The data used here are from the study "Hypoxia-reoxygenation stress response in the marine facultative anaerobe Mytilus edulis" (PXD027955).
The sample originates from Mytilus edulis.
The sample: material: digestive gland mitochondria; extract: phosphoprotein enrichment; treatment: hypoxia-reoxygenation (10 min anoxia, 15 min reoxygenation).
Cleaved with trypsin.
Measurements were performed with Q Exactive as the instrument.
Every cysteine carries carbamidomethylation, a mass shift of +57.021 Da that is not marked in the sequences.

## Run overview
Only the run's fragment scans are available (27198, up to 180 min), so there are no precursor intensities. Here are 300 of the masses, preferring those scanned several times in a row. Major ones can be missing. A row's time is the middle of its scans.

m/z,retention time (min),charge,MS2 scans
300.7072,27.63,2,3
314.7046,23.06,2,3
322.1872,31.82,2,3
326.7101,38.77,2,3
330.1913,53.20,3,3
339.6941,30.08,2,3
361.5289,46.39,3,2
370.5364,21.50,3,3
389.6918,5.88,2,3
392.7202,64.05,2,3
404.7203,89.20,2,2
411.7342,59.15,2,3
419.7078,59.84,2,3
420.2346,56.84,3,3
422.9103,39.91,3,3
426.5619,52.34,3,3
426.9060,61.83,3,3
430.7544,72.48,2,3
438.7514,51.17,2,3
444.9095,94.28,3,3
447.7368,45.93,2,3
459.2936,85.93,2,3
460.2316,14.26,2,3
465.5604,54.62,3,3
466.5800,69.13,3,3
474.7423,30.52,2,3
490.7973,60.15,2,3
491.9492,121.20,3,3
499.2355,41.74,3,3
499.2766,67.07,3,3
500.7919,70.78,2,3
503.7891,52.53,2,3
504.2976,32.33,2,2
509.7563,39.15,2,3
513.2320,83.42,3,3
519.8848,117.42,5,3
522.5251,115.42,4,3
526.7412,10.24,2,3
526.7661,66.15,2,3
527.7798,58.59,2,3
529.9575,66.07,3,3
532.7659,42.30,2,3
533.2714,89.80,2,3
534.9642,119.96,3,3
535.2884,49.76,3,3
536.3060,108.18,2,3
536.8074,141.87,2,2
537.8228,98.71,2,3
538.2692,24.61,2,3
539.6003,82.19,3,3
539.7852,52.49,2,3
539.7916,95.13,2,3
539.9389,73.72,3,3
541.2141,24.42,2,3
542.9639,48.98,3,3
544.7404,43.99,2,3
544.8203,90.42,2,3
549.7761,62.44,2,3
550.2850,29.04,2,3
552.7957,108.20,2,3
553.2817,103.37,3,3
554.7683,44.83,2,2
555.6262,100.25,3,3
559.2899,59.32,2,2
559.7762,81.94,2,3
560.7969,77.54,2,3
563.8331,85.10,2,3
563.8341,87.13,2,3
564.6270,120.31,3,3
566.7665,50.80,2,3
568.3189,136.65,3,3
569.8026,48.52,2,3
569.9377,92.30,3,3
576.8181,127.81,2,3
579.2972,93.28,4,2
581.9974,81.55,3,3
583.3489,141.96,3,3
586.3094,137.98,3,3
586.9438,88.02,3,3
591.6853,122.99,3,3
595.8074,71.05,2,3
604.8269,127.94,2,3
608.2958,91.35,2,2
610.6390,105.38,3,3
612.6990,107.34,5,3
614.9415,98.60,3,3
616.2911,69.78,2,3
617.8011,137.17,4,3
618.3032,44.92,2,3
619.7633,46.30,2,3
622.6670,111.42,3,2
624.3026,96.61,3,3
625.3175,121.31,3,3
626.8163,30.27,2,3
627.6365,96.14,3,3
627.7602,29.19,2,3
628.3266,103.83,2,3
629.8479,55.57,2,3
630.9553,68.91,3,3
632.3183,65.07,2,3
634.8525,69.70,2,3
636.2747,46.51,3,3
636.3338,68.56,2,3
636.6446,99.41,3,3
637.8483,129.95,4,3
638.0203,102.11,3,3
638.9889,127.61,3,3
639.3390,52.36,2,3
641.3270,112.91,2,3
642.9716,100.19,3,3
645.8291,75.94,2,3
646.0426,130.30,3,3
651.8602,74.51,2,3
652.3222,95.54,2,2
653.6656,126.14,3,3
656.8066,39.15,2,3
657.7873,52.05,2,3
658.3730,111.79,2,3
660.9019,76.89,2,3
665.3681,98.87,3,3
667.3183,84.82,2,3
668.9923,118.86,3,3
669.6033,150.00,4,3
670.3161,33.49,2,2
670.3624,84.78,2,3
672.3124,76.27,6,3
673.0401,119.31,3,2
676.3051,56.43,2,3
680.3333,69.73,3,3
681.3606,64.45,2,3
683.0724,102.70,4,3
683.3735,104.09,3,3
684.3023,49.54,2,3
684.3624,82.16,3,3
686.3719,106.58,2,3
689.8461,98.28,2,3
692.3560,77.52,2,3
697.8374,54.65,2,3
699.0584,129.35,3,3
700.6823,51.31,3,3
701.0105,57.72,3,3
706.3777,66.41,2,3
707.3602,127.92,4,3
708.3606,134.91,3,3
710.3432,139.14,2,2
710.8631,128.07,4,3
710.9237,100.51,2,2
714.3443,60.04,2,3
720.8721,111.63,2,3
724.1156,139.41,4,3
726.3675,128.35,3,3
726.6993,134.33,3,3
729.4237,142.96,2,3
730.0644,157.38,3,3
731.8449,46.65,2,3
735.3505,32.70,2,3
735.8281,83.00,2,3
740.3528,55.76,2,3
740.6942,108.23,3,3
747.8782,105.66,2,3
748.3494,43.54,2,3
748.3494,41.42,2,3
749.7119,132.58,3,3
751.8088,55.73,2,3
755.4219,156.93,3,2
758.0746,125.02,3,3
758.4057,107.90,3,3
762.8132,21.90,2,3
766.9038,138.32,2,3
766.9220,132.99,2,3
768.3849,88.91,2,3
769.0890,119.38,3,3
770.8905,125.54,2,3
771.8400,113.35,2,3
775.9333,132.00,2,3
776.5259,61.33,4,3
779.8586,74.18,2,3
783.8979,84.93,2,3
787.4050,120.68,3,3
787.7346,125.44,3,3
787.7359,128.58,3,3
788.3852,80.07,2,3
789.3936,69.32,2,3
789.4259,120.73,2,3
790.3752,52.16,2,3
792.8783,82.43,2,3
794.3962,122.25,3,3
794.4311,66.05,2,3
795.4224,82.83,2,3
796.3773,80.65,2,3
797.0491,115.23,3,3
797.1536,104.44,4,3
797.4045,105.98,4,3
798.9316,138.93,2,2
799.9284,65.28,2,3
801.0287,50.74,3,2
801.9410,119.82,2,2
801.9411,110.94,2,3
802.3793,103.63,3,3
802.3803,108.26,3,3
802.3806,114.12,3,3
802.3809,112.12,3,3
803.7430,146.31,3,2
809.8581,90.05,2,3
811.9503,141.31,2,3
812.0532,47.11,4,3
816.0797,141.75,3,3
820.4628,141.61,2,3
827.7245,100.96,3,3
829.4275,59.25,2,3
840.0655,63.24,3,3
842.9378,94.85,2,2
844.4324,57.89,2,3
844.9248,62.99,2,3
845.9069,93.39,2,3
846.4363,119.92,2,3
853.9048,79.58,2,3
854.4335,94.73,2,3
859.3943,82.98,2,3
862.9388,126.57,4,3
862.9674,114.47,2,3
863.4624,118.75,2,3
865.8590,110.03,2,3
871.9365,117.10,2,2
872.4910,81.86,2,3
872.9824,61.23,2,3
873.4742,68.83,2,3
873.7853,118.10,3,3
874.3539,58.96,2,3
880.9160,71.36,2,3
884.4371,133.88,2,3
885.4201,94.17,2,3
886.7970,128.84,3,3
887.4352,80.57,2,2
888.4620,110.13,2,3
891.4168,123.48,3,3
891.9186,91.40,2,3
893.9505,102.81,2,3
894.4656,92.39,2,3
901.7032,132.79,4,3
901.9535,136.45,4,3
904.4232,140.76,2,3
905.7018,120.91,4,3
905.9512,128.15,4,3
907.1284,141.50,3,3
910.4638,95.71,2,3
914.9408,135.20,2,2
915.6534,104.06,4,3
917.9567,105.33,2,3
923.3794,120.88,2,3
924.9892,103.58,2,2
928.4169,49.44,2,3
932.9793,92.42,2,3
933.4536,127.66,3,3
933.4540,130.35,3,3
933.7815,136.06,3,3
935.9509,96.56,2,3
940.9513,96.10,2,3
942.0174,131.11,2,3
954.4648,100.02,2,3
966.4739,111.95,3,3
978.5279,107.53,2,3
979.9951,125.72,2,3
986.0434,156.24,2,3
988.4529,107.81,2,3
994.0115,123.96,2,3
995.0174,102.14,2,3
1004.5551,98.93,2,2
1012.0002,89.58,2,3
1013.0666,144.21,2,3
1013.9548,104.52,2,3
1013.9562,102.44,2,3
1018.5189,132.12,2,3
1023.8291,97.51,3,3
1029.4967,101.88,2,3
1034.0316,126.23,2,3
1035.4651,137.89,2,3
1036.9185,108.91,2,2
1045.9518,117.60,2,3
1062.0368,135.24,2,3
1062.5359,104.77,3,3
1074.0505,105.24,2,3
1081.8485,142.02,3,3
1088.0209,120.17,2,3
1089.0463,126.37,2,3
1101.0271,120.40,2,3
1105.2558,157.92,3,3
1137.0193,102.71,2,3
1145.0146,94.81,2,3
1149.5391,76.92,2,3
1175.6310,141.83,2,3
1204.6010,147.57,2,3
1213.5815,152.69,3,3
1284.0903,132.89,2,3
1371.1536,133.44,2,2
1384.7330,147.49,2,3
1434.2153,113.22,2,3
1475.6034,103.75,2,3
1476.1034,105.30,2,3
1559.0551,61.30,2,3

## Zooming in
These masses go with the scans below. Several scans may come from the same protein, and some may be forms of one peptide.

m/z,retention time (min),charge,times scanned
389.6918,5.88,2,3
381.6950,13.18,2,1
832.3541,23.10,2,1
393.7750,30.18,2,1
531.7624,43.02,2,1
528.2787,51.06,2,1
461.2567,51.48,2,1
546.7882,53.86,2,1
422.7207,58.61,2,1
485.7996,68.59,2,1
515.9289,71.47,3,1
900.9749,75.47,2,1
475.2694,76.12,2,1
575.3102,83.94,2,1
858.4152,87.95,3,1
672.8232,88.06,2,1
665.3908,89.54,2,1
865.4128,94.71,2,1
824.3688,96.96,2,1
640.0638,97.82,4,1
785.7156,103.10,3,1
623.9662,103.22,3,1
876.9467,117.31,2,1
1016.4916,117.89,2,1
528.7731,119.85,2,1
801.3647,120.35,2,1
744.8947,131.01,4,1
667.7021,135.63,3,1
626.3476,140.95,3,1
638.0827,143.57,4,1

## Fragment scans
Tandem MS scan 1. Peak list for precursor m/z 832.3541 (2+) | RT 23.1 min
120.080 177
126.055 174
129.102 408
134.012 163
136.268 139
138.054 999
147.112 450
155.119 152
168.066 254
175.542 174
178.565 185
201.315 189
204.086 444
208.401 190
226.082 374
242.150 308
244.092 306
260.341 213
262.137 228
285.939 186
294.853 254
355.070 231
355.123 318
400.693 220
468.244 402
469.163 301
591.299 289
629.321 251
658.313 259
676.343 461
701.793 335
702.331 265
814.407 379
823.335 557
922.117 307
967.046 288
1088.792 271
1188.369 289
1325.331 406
First choice: QDQDQNEEHASSFK with an M+1 precursor, 90%
Protein: Peptidase M60 domain-containing protein (MEDL_24030, A0A8S3RKI2)
Peak annotations:
147.112	y1
468.244	y4
676.343	y6
244.092	b2
129.102	y1-H2O
701.793	y12-NH3^2
226.082	b2-H2O
355.123	b3-NH3
469.163	b4-H2O
823.335	precursor-NH3^2
120.080	imm. F

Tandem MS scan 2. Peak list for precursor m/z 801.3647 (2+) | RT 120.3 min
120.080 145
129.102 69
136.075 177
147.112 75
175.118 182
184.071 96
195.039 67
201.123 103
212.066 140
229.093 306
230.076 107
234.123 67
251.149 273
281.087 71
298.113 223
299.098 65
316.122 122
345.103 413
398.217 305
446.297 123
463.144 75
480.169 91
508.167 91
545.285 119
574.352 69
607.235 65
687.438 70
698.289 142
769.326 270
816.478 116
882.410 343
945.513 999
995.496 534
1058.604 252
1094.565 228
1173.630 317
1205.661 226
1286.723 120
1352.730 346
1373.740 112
First choice: DNDYVIIATCFDR, 99%
Protein: UspA domain-containing protein (MEDL_33617, A0A8S3SU36)
Peak annotations:
175.118	y1
698.289	y5
769.326	y6
882.410	y7
995.496	y8
1094.565	y9
230.076	b2
345.103	b3
508.167	b4
607.235	b5
212.066	b2-H2O
480.169	a4
120.080	imm. F
136.075	imm. Y
Probable second peptide in the scan: NNSIDLEELQSLVK (2+), giving y1 147.112, b2 229.093, b3 316.122, y4 446.297, y5 574.352, y6 687.438, y7 816.478, y9 1058.604, y10 1173.630, y11 1286.723, y12 1373.740

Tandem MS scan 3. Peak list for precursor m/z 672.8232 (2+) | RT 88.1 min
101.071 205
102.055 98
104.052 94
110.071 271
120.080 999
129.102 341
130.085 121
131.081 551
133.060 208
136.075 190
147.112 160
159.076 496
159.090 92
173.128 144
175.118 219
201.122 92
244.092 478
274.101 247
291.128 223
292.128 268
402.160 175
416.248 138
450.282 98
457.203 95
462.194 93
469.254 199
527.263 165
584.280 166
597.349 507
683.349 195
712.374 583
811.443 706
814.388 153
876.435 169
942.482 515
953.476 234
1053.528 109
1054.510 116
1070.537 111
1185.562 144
First choice: SADQMVDFFRK with an M+1 precursor, 99%
Protein: Uncharacterized protein (MEDL_44319, A0A8S3TJ10)
Peak annotations:
147.112	y1
450.282	y3
597.349	y4
712.374	y5
811.443	y6
942.482	y7
1070.537	y8
1185.562	y9
159.076	b2
274.101	b3
402.160	b4
129.102	y1-H2O
130.085	y1-NH3
527.263	y8-NH3^2
584.280	y9-H2O^2
131.081	a2
244.092	internal DQ
101.071	imm. Q
104.052	imm. M
120.080	imm. F

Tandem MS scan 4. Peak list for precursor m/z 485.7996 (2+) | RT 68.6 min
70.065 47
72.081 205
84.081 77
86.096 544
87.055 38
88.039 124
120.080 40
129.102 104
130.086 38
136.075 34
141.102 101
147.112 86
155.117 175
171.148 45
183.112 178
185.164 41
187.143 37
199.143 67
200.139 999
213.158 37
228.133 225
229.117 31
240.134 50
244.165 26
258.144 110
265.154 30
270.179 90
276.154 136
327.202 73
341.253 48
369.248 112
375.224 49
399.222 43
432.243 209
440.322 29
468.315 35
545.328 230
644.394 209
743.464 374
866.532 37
First choice: SIPKLGEVK, 50%; SIPKLGVEK, 10%
Protein: FAAP24 (MEDL_55824, A0A8S3UR47), if the peptide is right
Peak annotations, assuming the first:
147.112	y1
375.224	y3
432.243	y4
545.328	y5
270.179	b5^2
129.102	y1-H2O
130.086	y1-NH3
866.532	y8-NH3
183.112	b2-H2O
399.222	internal LGEV
70.065	imm. P
72.081	imm. V
84.081	imm. K-NH3
86.096	imm. L/I

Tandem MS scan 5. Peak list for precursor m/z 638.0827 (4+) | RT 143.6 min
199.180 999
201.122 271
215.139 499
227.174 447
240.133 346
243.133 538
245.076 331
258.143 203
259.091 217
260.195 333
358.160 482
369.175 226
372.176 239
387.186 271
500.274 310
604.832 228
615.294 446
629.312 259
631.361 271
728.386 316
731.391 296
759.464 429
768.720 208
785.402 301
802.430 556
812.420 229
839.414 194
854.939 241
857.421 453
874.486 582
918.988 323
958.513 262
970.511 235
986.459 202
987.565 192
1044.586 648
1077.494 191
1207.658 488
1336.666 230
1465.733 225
First choice: ILEDIEKEIEEYGLDKEEILK with an M+1 precursor, 90%
Protein: Small ribosomal subunit protein uS15m (MEDL_26192, A0A8S3S193)
Peak annotations:
260.195	y2
631.361	y5
759.464	y6
874.486	y7
987.565	y8
1044.586	y9
1207.658	y10
1465.733	y12
812.420	y20^3
227.174	b2
970.511	b8
199.180	a2
358.160	internal LED
369.175	internal EKE-H2O
372.176	internal EIE
387.186	internal EKE

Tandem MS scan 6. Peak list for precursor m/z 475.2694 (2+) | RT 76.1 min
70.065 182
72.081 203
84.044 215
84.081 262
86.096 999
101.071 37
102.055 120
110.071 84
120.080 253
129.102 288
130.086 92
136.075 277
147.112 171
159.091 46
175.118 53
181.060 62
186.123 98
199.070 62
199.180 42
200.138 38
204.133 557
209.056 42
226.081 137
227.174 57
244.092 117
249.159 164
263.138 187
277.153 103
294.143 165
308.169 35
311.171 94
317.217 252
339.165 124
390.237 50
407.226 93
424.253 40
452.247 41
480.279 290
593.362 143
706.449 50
First choice: ENLLYIGK, 99%
Protein: RMDN3 (MEDL_47983, A0A8S3TVW5)
Peak annotations:
147.112	y1
204.133	y2
317.217	y3
480.279	y4
593.362	y5
706.449	y6
244.092	b2
129.102	y1-H2O
130.086	y1-NH3
186.123	y2-H2O
226.081	b2-H2O
339.165	b3-H2O
452.247	b4-H2O
102.055	a1
199.180	internal LL-CO
227.174	internal LL
249.159	internal LY-CO
277.153	internal LY
390.237	internal LLY
84.044	imm. E-H2O
84.081	imm. K-NH3
86.096	imm. L/I
136.075	imm. Y

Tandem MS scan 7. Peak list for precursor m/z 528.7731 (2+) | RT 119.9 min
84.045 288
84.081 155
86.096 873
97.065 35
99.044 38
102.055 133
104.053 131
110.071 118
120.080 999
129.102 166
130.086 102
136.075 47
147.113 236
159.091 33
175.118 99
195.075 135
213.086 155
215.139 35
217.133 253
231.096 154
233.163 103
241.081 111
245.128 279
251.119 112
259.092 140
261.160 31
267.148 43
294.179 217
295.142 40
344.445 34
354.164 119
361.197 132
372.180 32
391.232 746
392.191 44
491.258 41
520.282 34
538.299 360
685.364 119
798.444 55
First choice: EELFFPFK, 99%
Protein: Small ribosomal subunit protein uS15m (MEDL_26192, A0A8S3S193)
Peak annotations:
147.113	y1
294.179	y2
391.232	y3
538.299	y4
685.364	y5
798.444	y6
259.092	b2
372.180	b3
129.102	y1-H2O
130.086	y1-NH3
241.081	b2-H2O
354.164	b3-H2O
102.055	a1
231.096	a2
217.133	internal FP-CO
233.163	internal LF-CO
245.128	internal FP
261.160	internal LF
267.148	internal FF-CO
295.142	internal FF
84.045	imm. E-H2O
84.081	imm. K-NH3
86.096	imm. L/I
120.080	imm. F

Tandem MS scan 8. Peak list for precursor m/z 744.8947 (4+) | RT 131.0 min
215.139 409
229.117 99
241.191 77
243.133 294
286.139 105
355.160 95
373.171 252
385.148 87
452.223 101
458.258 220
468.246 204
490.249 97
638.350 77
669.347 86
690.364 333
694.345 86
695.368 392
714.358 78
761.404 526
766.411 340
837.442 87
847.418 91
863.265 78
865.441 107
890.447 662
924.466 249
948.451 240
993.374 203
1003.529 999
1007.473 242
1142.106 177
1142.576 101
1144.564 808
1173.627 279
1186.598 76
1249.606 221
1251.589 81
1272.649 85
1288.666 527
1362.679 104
First choice: LENSLHPTVEEILEVKPVFETYNFK with an M+1 precursor, 90%
Protein: Letm1 RBD domain-containing protein (MEDL_48394, A0A8S3TZA9)
Peak annotations:
948.451	y7
1144.564	y9
1272.649	y10
695.368	y17^3
761.404	y19^3
243.133	b2
694.345	b6
1249.606	b11
1362.679	b12
215.139	a2
452.223	internal NSLH
669.347	internal PTVEEI

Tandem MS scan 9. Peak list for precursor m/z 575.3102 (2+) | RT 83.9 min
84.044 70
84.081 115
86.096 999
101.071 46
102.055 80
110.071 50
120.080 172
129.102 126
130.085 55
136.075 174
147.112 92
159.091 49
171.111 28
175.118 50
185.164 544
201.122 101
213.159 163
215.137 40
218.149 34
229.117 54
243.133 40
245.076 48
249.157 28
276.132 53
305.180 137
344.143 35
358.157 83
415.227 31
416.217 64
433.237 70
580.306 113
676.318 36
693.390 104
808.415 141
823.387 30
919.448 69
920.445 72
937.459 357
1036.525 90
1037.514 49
First choice: IVEDLFQSAK, 99%
Protein: SHP1 (MEDL_49319, A0A8S3TZW6)
Peak annotations:
147.112	y1
218.149	y2
305.180	y3
433.237	y4
580.306	y5
693.390	y6
808.415	y7
937.459	y8
1036.525	y9
213.159	b2
129.102	y1-H2O
130.085	y1-NH3
201.122	y2-NH3
415.227	y4-H2O
416.217	y4-NH3
919.448	y8-H2O
185.164	a2
229.117	internal VE
245.076	internal ED
276.132	internal FQ
344.143	internal VED
358.157	internal EDL
84.044	imm. E-H2O
84.081	imm. K-NH3
86.096	imm. L/I
101.071	imm. Q
102.055	imm. E
120.080	imm. F
920.445	y8-H2O iso1

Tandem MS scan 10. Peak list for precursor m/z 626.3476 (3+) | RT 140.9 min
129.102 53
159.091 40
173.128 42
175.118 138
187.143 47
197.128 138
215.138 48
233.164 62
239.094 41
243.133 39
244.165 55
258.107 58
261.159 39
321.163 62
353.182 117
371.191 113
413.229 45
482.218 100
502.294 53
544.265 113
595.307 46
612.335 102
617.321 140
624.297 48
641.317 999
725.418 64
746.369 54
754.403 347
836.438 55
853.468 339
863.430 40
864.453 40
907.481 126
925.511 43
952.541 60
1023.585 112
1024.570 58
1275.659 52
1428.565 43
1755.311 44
First choice: QIQELIEAVVLPMTHR, 99%
Protein: PSMC3 (MEDL_47177, A0A8S3TM25)
Peak annotations:
175.118	y1
413.229	y3
544.265	y4
641.317	y5
321.163	y5^2
754.403	y6
853.468	y7
952.541	y8
1023.585	y9
612.335	b5
725.418	b6
925.511	b8
1024.570	b9
624.297	y5-NH3
353.182	b3-NH3
482.218	b4-NH3
595.307	b5-NH3
836.438	b7-H2O
907.481	b8-H2O
215.138	internal EL-CO
243.133	internal EL
258.107	internal QE
371.191	internal IQE

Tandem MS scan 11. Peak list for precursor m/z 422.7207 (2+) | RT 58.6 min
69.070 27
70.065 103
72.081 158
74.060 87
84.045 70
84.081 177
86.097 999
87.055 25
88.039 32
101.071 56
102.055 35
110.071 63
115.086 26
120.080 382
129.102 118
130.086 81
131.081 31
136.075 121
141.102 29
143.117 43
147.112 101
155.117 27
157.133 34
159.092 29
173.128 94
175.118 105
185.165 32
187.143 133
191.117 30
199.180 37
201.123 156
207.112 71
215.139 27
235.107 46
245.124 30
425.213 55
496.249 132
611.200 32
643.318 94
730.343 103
First choice: LSFAYSR with an M+1 precursor, 99%
Protein: Letm1 RBD domain-containing protein (MEDL_48394, A0A8S3TZA9)
Peak annotations:
175.118	y1
425.213	y3
496.249	y4
643.318	y5
730.343	y6
201.123	b2
245.124	y2-NH3
173.128	a2
207.112	internal SF-CO
235.107	internal SF
86.097	imm. L/I
120.080	imm. F
136.075	imm. Y

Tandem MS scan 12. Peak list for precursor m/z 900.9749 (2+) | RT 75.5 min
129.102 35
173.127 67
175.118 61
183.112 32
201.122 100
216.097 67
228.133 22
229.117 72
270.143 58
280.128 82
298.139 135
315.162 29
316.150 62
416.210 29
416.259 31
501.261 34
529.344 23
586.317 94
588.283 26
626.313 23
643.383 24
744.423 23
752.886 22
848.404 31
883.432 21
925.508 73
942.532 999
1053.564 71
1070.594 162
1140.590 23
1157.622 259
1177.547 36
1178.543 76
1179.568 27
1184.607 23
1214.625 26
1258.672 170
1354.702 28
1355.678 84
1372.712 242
First choice: EVSINTSQPTTNIQIR, 99%
Protein: SHP1 (MEDL_49319, A0A8S3TZW6)
Peak annotations:
175.118	y1
416.259	y3
529.344	y4
643.383	y5
744.423	y6
942.532	y8
1070.594	y9
1157.622	y10
1258.672	y11
1372.712	y12
229.117	b2
316.150	b3
925.508	y8-NH3
1053.564	y9-NH3
1140.590	y10-NH3
1354.702	y12-H2O
1355.678	y12-NH3
298.139	b3-H2O
626.313	b6-H2O
201.122	a2
216.097	internal NT
228.133	internal IN
315.162	internal SIN
416.210	internal SINT

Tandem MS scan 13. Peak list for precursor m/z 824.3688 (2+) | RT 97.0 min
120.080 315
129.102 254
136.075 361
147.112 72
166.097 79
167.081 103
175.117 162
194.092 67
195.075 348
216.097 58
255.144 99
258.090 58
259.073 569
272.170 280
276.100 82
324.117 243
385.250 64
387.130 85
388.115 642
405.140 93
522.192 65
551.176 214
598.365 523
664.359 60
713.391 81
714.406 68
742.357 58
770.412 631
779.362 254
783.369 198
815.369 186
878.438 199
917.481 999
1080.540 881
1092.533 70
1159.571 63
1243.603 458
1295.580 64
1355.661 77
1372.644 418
First choice: QM[+15.9949]EYYFGDVNLPR, 90%
Protein: LA (MEDL_61676, A0A8S3V785)
Peak annotations:
175.117	y1
272.170	y2
385.250	y3
598.365	y5
713.391	y6
770.412	y7
917.481	y8
1080.540	y9
1243.603	y10
1372.644	y11
276.100	b2
405.140	b3
255.144	y2-NH3
258.090	b2-H2O
259.073	b2-NH3
387.130	b3-H2O
388.115	b3-NH3
551.176	b4-NH3
815.369	precursor-H2O^2
120.080	imm. F
136.075	imm. Y

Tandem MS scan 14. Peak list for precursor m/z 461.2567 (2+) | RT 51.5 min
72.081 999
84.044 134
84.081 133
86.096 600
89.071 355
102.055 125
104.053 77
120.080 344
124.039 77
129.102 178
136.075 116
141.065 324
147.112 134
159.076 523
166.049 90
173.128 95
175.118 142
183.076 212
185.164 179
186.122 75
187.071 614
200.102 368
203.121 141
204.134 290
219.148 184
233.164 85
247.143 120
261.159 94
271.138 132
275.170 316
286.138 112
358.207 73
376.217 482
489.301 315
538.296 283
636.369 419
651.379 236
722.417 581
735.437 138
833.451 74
First choice: GEVFITAGK, 99%
Protein: UspA domain-containing protein (MEDL_33617, A0A8S3SU36)
Peak annotations:
147.112	y1
204.134	y2
275.170	y3
376.217	y4
489.301	y5
636.369	y6
735.437	y7
187.071	b2
286.138	b3
129.102	y1-H2O
186.122	y2-H2O
358.207	y4-H2O
159.076	a2
219.148	internal VF-CO
233.164	internal FI-CO
247.143	internal VF
261.159	internal FI
72.081	imm. V
84.044	imm. E-H2O
84.081	imm. K-NH3
86.096	imm. L/I
102.055	imm. E
120.080	imm. F

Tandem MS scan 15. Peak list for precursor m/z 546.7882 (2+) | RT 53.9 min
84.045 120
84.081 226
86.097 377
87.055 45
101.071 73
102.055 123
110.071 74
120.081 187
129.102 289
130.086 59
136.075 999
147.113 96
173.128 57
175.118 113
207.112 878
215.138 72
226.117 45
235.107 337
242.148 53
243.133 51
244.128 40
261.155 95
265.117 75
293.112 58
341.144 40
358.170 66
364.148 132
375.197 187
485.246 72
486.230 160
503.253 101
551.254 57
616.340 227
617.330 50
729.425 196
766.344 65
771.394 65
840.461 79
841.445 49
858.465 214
First choice: AYELLQNNK, 99%
Protein: RMDN3 (MEDL_47983, A0A8S3TVW5)
Peak annotations:
147.113	y1
261.155	y2
375.197	y3
503.253	y4
616.340	y5
729.425	y6
858.465	y7
235.107	b2
364.148	b3
129.102	y1-H2O
130.086	y1-NH3
244.128	y2-NH3
358.170	y3-NH3
485.246	y4-H2O
486.230	y4-NH3
840.461	y7-H2O
841.445	y7-NH3
207.112	a2
215.138	internal EL-CO
242.148	internal LQ
243.133	internal EL
265.117	internal YE-CO
293.112	internal YE
84.045	imm. E-H2O
84.081	imm. K-NH3
86.097	imm. L/I
87.055	imm. N
101.071	imm. Q
102.055	imm. E
136.075	imm. Y

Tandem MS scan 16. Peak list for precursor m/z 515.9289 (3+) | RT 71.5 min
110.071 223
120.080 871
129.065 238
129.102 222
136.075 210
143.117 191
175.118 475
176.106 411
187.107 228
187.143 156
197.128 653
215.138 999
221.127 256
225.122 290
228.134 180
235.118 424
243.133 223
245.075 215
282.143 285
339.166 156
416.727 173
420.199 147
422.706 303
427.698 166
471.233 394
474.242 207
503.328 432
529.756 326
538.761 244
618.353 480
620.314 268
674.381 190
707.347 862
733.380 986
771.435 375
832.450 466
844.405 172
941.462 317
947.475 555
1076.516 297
First choice: EIGGLEDVDDTVKR, 99%
Protein: Small ribosomal subunit protein uS15m (MEDL_26192, A0A8S3S193)
Peak annotations:
175.118	y1
503.328	y4
618.353	y5
733.380	y6
832.450	y7
416.727	y7^2
947.475	y8
474.242	y8^2
1076.516	y9
538.761	y9^2
243.133	b2
529.756	y9-H2O^2
225.122	b2-H2O
282.143	b3-H2O
339.166	b4-H2O
215.138	a2
228.134	internal IGG
245.075	internal ED

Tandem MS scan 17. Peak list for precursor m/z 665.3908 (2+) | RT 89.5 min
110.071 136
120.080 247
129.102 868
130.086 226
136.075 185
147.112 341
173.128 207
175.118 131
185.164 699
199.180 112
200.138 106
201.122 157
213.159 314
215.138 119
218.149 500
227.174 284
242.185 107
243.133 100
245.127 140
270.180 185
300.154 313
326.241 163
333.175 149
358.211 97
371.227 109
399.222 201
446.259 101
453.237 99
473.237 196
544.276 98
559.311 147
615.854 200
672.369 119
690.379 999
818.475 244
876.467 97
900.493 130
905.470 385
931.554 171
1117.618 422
First choice: VLGELKPFLDAK, 99%
Protein: Uncharacterized protein (MEDL_44319, A0A8S3TJ10)
Peak annotations:
147.112	y1
218.149	y2
333.175	y3
446.259	y4
690.379	y6
818.475	y7
931.554	y8
1117.618	y10
559.311	y10^2
615.854	y11^2
213.159	b2
270.180	b3
399.222	b4
129.102	y1-H2O
130.086	y1-NH3
200.138	y2-H2O
201.122	y2-NH3
672.369	y6-H2O
185.164	a2
242.185	a3
371.227	a4
215.138	internal EL-CO
243.133	internal EL
245.127	internal PF
300.154	internal LGE
358.211	internal PFL
473.237	internal PFLD
544.276	internal PFLDA
120.080	imm. F

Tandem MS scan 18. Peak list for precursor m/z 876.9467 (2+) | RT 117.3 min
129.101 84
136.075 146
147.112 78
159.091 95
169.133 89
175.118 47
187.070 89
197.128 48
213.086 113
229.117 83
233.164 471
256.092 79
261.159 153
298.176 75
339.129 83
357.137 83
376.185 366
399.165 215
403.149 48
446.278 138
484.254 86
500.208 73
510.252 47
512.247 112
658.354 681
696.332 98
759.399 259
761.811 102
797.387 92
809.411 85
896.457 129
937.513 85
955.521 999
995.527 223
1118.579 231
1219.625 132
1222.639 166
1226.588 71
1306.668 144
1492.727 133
First choice: FIDASTYPVTPDWIK, 99%
Protein: Peptidase M60 domain-containing protein (MEDL_24030, A0A8S3RKI2)
Peak annotations:
147.112	y1
446.278	y3
658.354	y5
759.399	y6
955.521	y8
1118.579	y9
1219.625	y10
1306.668	y11
1492.727	y13
261.159	b2
376.185	b3
129.101	y1-H2O
937.513	y8-H2O
233.164	a2
169.133	internal PV-CO
187.070	internal DA
197.128	internal PV
213.086	internal PD
229.117	internal ID
298.176	internal PVT
399.165	internal PDW
510.252	internal PVTPD
512.247	internal PDWI
696.332	internal PVTPDW
136.075	imm. Y
159.091	imm. W

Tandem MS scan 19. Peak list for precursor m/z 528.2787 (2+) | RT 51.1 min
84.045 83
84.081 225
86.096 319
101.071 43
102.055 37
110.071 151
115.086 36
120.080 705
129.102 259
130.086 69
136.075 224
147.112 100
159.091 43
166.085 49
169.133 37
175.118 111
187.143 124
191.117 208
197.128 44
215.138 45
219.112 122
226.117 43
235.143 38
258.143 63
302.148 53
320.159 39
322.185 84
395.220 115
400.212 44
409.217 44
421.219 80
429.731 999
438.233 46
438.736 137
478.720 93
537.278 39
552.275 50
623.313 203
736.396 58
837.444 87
First choice: FATIANYQK, 99%
Protein: SHP1 (MEDL_49319, A0A8S3TZW6)
Peak annotations:
147.112	y1
438.233	y3
552.275	y4
623.313	y5
736.396	y6
837.444	y7
219.112	b2
320.159	b3
129.102	y1-H2O
130.086	y1-NH3
258.143	y2-NH3
302.148	b3-H2O
191.117	a2
187.143	internal TI-CO
197.128	internal TI-H2O
215.138	internal TI
84.045	imm. Q-NH3
84.081	imm. K-NH3
86.096	imm. L/I
101.071	imm. Q
120.080	imm. F
136.075	imm. Y

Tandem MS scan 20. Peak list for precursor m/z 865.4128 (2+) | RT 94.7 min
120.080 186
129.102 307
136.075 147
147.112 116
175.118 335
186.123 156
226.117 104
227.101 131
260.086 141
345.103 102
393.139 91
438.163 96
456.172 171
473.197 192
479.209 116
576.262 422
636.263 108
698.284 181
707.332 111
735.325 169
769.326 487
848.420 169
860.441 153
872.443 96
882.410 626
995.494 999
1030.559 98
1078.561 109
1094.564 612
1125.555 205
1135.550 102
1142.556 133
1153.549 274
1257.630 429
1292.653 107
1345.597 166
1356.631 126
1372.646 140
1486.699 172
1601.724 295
Compared with scan 2, this peptide measures about 128.10 Da heavier. Recurring here: that scan's y1, y5, y6, y7, y8 and y9. Moved by the same mass: that scan's b3 to 473.197 (b4 here), b4 to 636.263 (b5 here), b5 to 735.325 (b6 here).
First choice: KDNDYVIIATCFDR, 99%
Protein: UspA domain-containing protein (MEDL_33617, A0A8S3SU36)
Peak annotations:
175.118	y1
698.284	y5
769.326	y6
882.410	y7
995.494	y8
1094.564	y9
1257.630	y10
1372.646	y11
1486.699	y12
1601.724	y13
473.197	b4
636.263	b5
735.325	b6
848.420	b7
226.117	b2-H2O
227.101	b2-NH3
456.172	b4-NH3
707.332	a6
345.103	internal DND
393.139	internal NDY
120.080	imm. F
136.075	imm. Y

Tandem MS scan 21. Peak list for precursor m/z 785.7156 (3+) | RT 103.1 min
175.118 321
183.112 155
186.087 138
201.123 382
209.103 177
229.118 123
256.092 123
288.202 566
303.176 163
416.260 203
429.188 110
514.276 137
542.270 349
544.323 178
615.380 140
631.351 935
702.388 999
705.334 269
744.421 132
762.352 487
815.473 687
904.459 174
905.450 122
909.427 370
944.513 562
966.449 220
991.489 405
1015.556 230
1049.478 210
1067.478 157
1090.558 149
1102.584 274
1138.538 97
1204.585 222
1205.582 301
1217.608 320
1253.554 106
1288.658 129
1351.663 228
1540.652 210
First choice: HAYGIYGFGTADSAELASQLQR, 99%
Protein: UspA domain-containing protein (MEDL_33617, A0A8S3SU36)
Peak annotations:
175.118	y1
303.176	y2
416.260	y3
544.323	y4
631.351	y5
702.388	y6
815.473	y7
944.513	y8
1015.556	y9
1102.584	y10
1217.608	y11
1288.658	y12
209.103	b2
429.188	b4
542.270	b5
705.334	b6
762.352	b7
909.427	b8
966.449	b9
1138.538	b11
1253.554	b12
1540.652	b15
1049.478	b10-H2O
514.276	a5

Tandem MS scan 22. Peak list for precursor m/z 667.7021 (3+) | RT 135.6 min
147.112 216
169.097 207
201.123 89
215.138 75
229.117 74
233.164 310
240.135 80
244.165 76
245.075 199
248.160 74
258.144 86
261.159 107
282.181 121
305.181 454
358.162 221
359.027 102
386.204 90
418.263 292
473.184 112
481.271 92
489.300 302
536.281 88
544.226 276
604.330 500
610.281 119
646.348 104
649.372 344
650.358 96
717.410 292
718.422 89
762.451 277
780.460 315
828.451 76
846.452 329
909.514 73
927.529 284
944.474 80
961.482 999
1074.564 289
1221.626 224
First choice: EKQPAIIFIDELDAIGTK, 99%
Protein: PSMC3 (MEDL_47177, A0A8S3TM25)
Peak annotations:
147.112	y1
248.160	y2
305.181	y3
418.263	y4
489.300	y5
604.330	y6
717.410	y7
846.452	y8
961.482	y9
1074.564	y10
1221.626	y11
258.144	b2
386.204	b3
780.460	b7
927.529	b8
201.123	y4-NH3^2
828.451	y8-H2O
240.135	b2-H2O
536.281	b5-H2O
649.372	b6-H2O
650.358	b6-NH3
762.451	b7-H2O
909.514	b8-H2O
169.097	internal PA
229.117	internal ID
233.164	internal IF-CO
245.075	internal DE
261.159	internal IF
282.181	internal PAI
358.162	internal IDE
473.184	internal DELD

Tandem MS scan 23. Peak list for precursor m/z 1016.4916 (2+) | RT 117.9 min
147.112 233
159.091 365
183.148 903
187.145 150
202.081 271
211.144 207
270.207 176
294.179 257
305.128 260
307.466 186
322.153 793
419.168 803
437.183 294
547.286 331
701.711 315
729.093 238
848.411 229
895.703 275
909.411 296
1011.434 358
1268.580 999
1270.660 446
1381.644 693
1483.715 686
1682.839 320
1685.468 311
First choice: WYSITLGSIGDYEGTQNK, 90%
Protein: RMDN3 (MEDL_47983, A0A8S3TVW5)
Peak annotations:
147.112	y1
547.286	y5
1011.434	y9
1268.580	y12
1381.644	y13
1682.839	y16
437.183	b3
419.168	b3-H2O
322.153	a2
159.091	imm. W

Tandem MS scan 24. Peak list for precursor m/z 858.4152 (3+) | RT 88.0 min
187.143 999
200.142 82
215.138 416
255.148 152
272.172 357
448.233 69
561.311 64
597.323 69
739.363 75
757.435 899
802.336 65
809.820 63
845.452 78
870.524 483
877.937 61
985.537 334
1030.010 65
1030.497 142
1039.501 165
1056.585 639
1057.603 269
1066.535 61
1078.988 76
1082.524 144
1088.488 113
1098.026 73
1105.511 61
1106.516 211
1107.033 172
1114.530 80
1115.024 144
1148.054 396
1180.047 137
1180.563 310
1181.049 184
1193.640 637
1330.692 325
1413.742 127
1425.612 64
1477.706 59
First choice: TIMGSNSEYIM[+15.9949]HHADIPVIICR, 95%
Protein: UspA domain-containing protein (MEDL_33617, A0A8S3SU36)
Peak annotations:
448.233	y3
561.311	y4
757.435	y6
870.524	y7
985.537	y8
1056.585	y9
1193.640	y10
597.323	y10^2
1330.692	y11
1477.706	y12
739.363	y12^2
1114.530	y19^2
1180.047	y20^2
215.138	b2
1413.742	y12-CH4SO
1082.524	y19-CH4SO^2
1105.511	y19-H2O^2
1148.054	y20-CH4SO^2
802.336	b8-H2O
187.143	a2
1115.024	y19^2 iso1

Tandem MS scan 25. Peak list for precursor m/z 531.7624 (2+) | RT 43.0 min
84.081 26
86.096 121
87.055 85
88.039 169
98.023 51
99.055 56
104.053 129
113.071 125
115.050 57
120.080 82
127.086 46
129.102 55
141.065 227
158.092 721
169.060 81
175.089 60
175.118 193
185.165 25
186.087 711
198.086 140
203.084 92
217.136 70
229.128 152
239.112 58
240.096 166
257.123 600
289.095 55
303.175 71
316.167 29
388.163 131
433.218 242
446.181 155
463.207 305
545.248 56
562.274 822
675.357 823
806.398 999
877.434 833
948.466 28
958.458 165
First choice: NAAMIVCGAR, 99%
Protein: UspA domain-containing protein (MEDL_33617, A0A8S3SU36)
Peak annotations:
175.118	y1
303.175	y3
463.207	y4
562.274	y5
675.357	y6
806.398	y7
877.434	y8
948.466	y9
186.087	b2
257.123	b3
388.163	b4
446.181	y4-NH3
545.248	y5-NH3
169.060	b2-NH3
239.112	b3-H2O
240.096	b3-NH3
87.055	a1
158.092	a2
229.128	a3
175.089	internal AM-CO
203.084	internal AM
289.095	internal CGA
316.167	internal AMI
86.096	imm. L/I
104.053	imm. M

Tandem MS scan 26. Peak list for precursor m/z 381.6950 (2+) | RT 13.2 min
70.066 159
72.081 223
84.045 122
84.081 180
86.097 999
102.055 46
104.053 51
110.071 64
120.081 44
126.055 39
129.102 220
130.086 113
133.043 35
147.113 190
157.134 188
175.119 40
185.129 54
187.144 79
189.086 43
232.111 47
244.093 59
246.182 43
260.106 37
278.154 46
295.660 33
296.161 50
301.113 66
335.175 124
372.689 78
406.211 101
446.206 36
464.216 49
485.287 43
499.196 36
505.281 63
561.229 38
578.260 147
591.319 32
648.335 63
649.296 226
First choice: LANEGMK, 99%
Protein: UspA domain-containing protein (MEDL_33617, A0A8S3SU36)
Peak annotations:
147.113	y1
278.154	y2
335.175	y3
464.216	y4
578.260	y5
649.296	y6
185.129	b2
129.102	y1-H2O
130.086	y1-NH3
446.206	y4-H2O
561.229	y5-NH3
157.134	a2
372.689	precursor-H2O^2
244.093	internal NE
301.113	internal NEG
84.045	imm. E-H2O
84.081	imm. K-NH3
86.097	imm. L/I
102.055	imm. E
104.053	imm. M

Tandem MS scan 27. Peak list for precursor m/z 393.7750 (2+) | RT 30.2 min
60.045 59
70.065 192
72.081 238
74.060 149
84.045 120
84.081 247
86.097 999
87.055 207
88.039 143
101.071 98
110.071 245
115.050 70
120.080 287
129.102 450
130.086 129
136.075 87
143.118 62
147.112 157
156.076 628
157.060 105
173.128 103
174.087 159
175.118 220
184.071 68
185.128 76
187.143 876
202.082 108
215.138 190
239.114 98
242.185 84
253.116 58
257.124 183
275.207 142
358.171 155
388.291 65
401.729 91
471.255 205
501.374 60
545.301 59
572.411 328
First choice: TLALLKK, 65%; TIAILKK, 30%
Protein: Uncharacterized protein (MEDL_44319, A0A8S3TJ10)
Peak annotations, assuming the first:
147.112	y1
275.207	y2
388.291	y3
501.374	y4
572.411	y5
215.138	b2
129.102	y1-H2O
130.086	y1-NH3
74.060	a1
187.143	a2
84.081	imm. K-NH3
86.097	imm. L/I

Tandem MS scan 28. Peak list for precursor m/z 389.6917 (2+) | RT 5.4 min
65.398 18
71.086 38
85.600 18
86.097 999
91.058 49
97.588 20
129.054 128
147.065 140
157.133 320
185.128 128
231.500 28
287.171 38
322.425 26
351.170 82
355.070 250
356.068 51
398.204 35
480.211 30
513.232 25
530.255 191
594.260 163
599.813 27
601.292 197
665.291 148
Compared with scan 26, this peptide measures about 15.99 Da heavier. Recurring here: scan 26's b2. Moved by the same mass: that scan's y3 to 351.170, y4 to 480.211, y5 to 594.260, y6 to 665.291.
First choice: LANEGM[+15.9949]K, 99%
Protein: UspA domain-containing protein (MEDL_33617, A0A8S3SU36)
Peak annotations:
351.170	y3
480.211	y4
594.260	y5
665.291	y6
185.128	b2
287.171	y3-CH4SO
530.255	y5-CH4SO
601.292	y6-CH4SO
157.133	a2
86.097	imm. L/I

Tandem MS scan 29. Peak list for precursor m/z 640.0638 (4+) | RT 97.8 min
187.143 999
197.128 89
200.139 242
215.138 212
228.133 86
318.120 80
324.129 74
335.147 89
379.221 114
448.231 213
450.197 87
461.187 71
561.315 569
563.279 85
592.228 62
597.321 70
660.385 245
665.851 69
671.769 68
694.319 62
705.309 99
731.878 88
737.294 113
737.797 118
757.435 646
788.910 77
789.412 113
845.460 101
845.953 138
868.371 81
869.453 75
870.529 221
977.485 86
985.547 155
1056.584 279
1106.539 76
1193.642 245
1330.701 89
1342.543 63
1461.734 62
Relative to scan 24, the neutral mass is about 16.00 Da lighter. Recurring here: that scan's y4, y6, y7, y8, y9, y10, y10^2 and y11. Shifted by that mass, divided by the ion's charge: that scan's y12 to 1461.734, y19^2 to 1106.539.
First choice: TIMGSNSEYIMHHADIPVIICR, 99%
Protein: UspA domain-containing protein (MEDL_33617, A0A8S3SU36)
Peak annotations:
335.147	y2
448.231	y3
561.315	y4
660.385	y5
757.435	y6
379.221	y6^2
870.529	y7
985.547	y8
1056.584	y9
1193.642	y10
597.321	y10^2
1330.701	y11
665.851	y11^2
1461.734	y12
869.453	y14^2
977.485	y16^2
1106.539	y19^2
215.138	b2
318.120	y2-NH3
197.128	b2-H2O
187.143	a2
324.129	internal HAD
461.187	internal HHAD

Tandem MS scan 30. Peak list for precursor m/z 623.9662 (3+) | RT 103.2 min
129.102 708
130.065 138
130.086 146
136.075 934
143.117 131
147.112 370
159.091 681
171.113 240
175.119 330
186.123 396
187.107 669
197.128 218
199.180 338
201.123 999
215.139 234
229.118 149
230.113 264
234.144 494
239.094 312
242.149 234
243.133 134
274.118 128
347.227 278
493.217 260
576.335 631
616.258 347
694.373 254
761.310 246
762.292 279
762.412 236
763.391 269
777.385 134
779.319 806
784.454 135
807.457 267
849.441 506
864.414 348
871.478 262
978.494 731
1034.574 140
First choice: DEKENYLESWTQISK, 99%
Protein: Letm1 RBD domain-containing protein (MEDL_48394, A0A8S3TZA9)
Peak annotations:
147.112	y1
234.144	y2
347.227	y3
576.335	y5
762.412	y6
849.441	y7
978.494	y8
616.258	b5
779.319	b6
129.102	y1-H2O
130.086	y1-NH3
761.310	b6-H2O
762.292	b6-NH3
201.123	internal IS
215.139	internal LE-CO
230.113	internal TQ
242.149	internal QI
243.133	internal LE
274.118	internal SW
136.075	imm. Y
159.091	imm. W

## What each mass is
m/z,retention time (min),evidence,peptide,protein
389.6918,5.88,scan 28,LANEGM[+15.9949]K,UspA domain-containing protein (A0A8S3SU36)
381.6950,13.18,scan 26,LANEGMK,UspA domain-containing protein (A0A8S3SU36)
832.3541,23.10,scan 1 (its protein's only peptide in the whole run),QDQDQNEEHASSFK with an M+1 precursor,Peptidase M60 domain-containing protein (A0A8S3RKI2) (rests on one peptide)
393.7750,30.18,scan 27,TLALLKK (I or L uncertain),Uncharacterized protein (A0A8S3TJ10)
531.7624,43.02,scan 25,NAAMIVCGAR,UspA domain-containing protein (A0A8S3SU36)
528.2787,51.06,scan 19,FATIANYQK,SHP1 (A0A8S3TZW6)
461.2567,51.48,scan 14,GEVFITAGK,UspA domain-containing protein (A0A8S3SU36)
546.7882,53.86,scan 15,AYELLQNNK,RMDN3 (A0A8S3TVW5)
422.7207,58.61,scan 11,LSFAYSR with an M+1 precursor,Letm1 RBD domain-containing protein (A0A8S3TZA9)
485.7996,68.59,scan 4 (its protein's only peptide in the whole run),SIPKLGEVK (uncertain),"FAAP24 (A0A8S3UR47), if the peptide is right (rests on one peptide)"
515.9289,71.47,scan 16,EIGGLEDVDDTVKR,Small ribosomal subunit protein uS15m (A0A8S3S193)
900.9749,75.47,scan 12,EVSINTSQPTTNIQIR,SHP1 (A0A8S3TZW6)
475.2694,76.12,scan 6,ENLLYIGK,RMDN3 (A0A8S3TVW5)
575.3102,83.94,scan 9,IVEDLFQSAK,SHP1 (A0A8S3TZW6)
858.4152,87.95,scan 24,TIMGSNSEYIM[+15.9949]HHADIPVIICR,UspA domain-containing protein (A0A8S3SU36)
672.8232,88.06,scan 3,SADQMVDFFRK with an M+1 precursor,Uncharacterized protein (A0A8S3TJ10)
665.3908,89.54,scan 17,VLGELKPFLDAK,Uncharacterized protein (A0A8S3TJ10)
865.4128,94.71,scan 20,KDNDYVIIATCFDR,UspA domain-containing protein (A0A8S3SU36)
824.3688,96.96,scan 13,QM[+15.9949]EYYFGDVNLPR,LA (A0A8S3V785)
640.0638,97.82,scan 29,TIMGSNSEYIMHHADIPVIICR,UspA domain-containing protein (A0A8S3SU36)
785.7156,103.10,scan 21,HAYGIYGFGTADSAELASQLQR,UspA domain-containing protein (A0A8S3SU36)
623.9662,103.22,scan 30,DEKENYLESWTQISK,Letm1 RBD domain-containing protein (A0A8S3TZA9)
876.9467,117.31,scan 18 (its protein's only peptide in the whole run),FIDASTYPVTPDWIK,Peptidase M60 domain-containing protein (A0A8S3RKI2) (rests on one peptide)
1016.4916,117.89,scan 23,WYSITLGSIGDYEGTQNK,RMDN3 (A0A8S3TVW5)
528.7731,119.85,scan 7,EELFFPFK,Small ribosomal subunit protein uS15m (A0A8S3S193)
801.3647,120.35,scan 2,DNDYVIIATCFDR,UspA domain-containing protein (A0A8S3SU36)
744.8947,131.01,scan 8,LENSLHPTVEEILEVKPVFETYNFK with an M+1 precursor,Letm1 RBD domain-containing protein (A0A8S3TZA9)
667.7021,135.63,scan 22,EKQPAIIFIDELDAIGTK,PSMC3 (A0A8S3TM25)
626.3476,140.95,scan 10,QIQELIEAVVLPMTHR,PSMC3 (A0A8S3TM25)
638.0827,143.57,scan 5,ILEDIEKEIEEYGLDKEEILK with an M+1 precursor,Small ribosomal subunit protein uS15m (A0A8S3S193)

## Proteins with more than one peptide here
- Scans 1 and 18: 2 peptides of Peptidase M60 domain-containing protein (MEDL_24030, A0A8S3RKI2). These scans cover residues 34-47 and 173-187 of its 1157 residues.
- Scans 2, 14, 20, 21, 24, 25, 26, 28 and 29: 7 peptides of UspA domain-containing protein (MEDL_33617, A0A8S3SU36). These scans cover residues 32-67, 83-98, 111-120 and 165-186 of its 205 residues.
- Scans 3, 17 and 27: 3 peptides of Uncharacterized protein (MEDL_44319, A0A8S3TJ10). These scans cover residues 302-308 and 442-464 of its 525 residues.
- Scans 5, 7 and 16: 3 peptides of Small ribosomal subunit protein uS15m (MEDL_26192, A0A8S3S193). These scans cover residues 93-114 and 264-284 of its 323 residues.
- Scans 6, 15 and 23: 3 peptides of RMDN3 (MEDL_47983, A0A8S3TVW5). These scans cover residues 131-139, 199-216 and 294-301 of its 346 residues.
- Scans 8, 11 and 30: 3 peptides of Letm1 RBD domain-containing protein (MEDL_48394, A0A8S3TZA9). These scans cover residues 203-227, 231-237 and 296-310 of its 594 residues.
- Scans 9, 12 and 19: 3 peptides of SHP1 (MEDL_49319, A0A8S3TZW6). These scans cover residues 80-88, 125-134 and 292-307 of its 376 residues.
- Scans 10 and 22: 2 peptides of PSMC3 (MEDL_47177, A0A8S3TM25). These scans cover residues 183-198 and 266-283 of its 427 residues.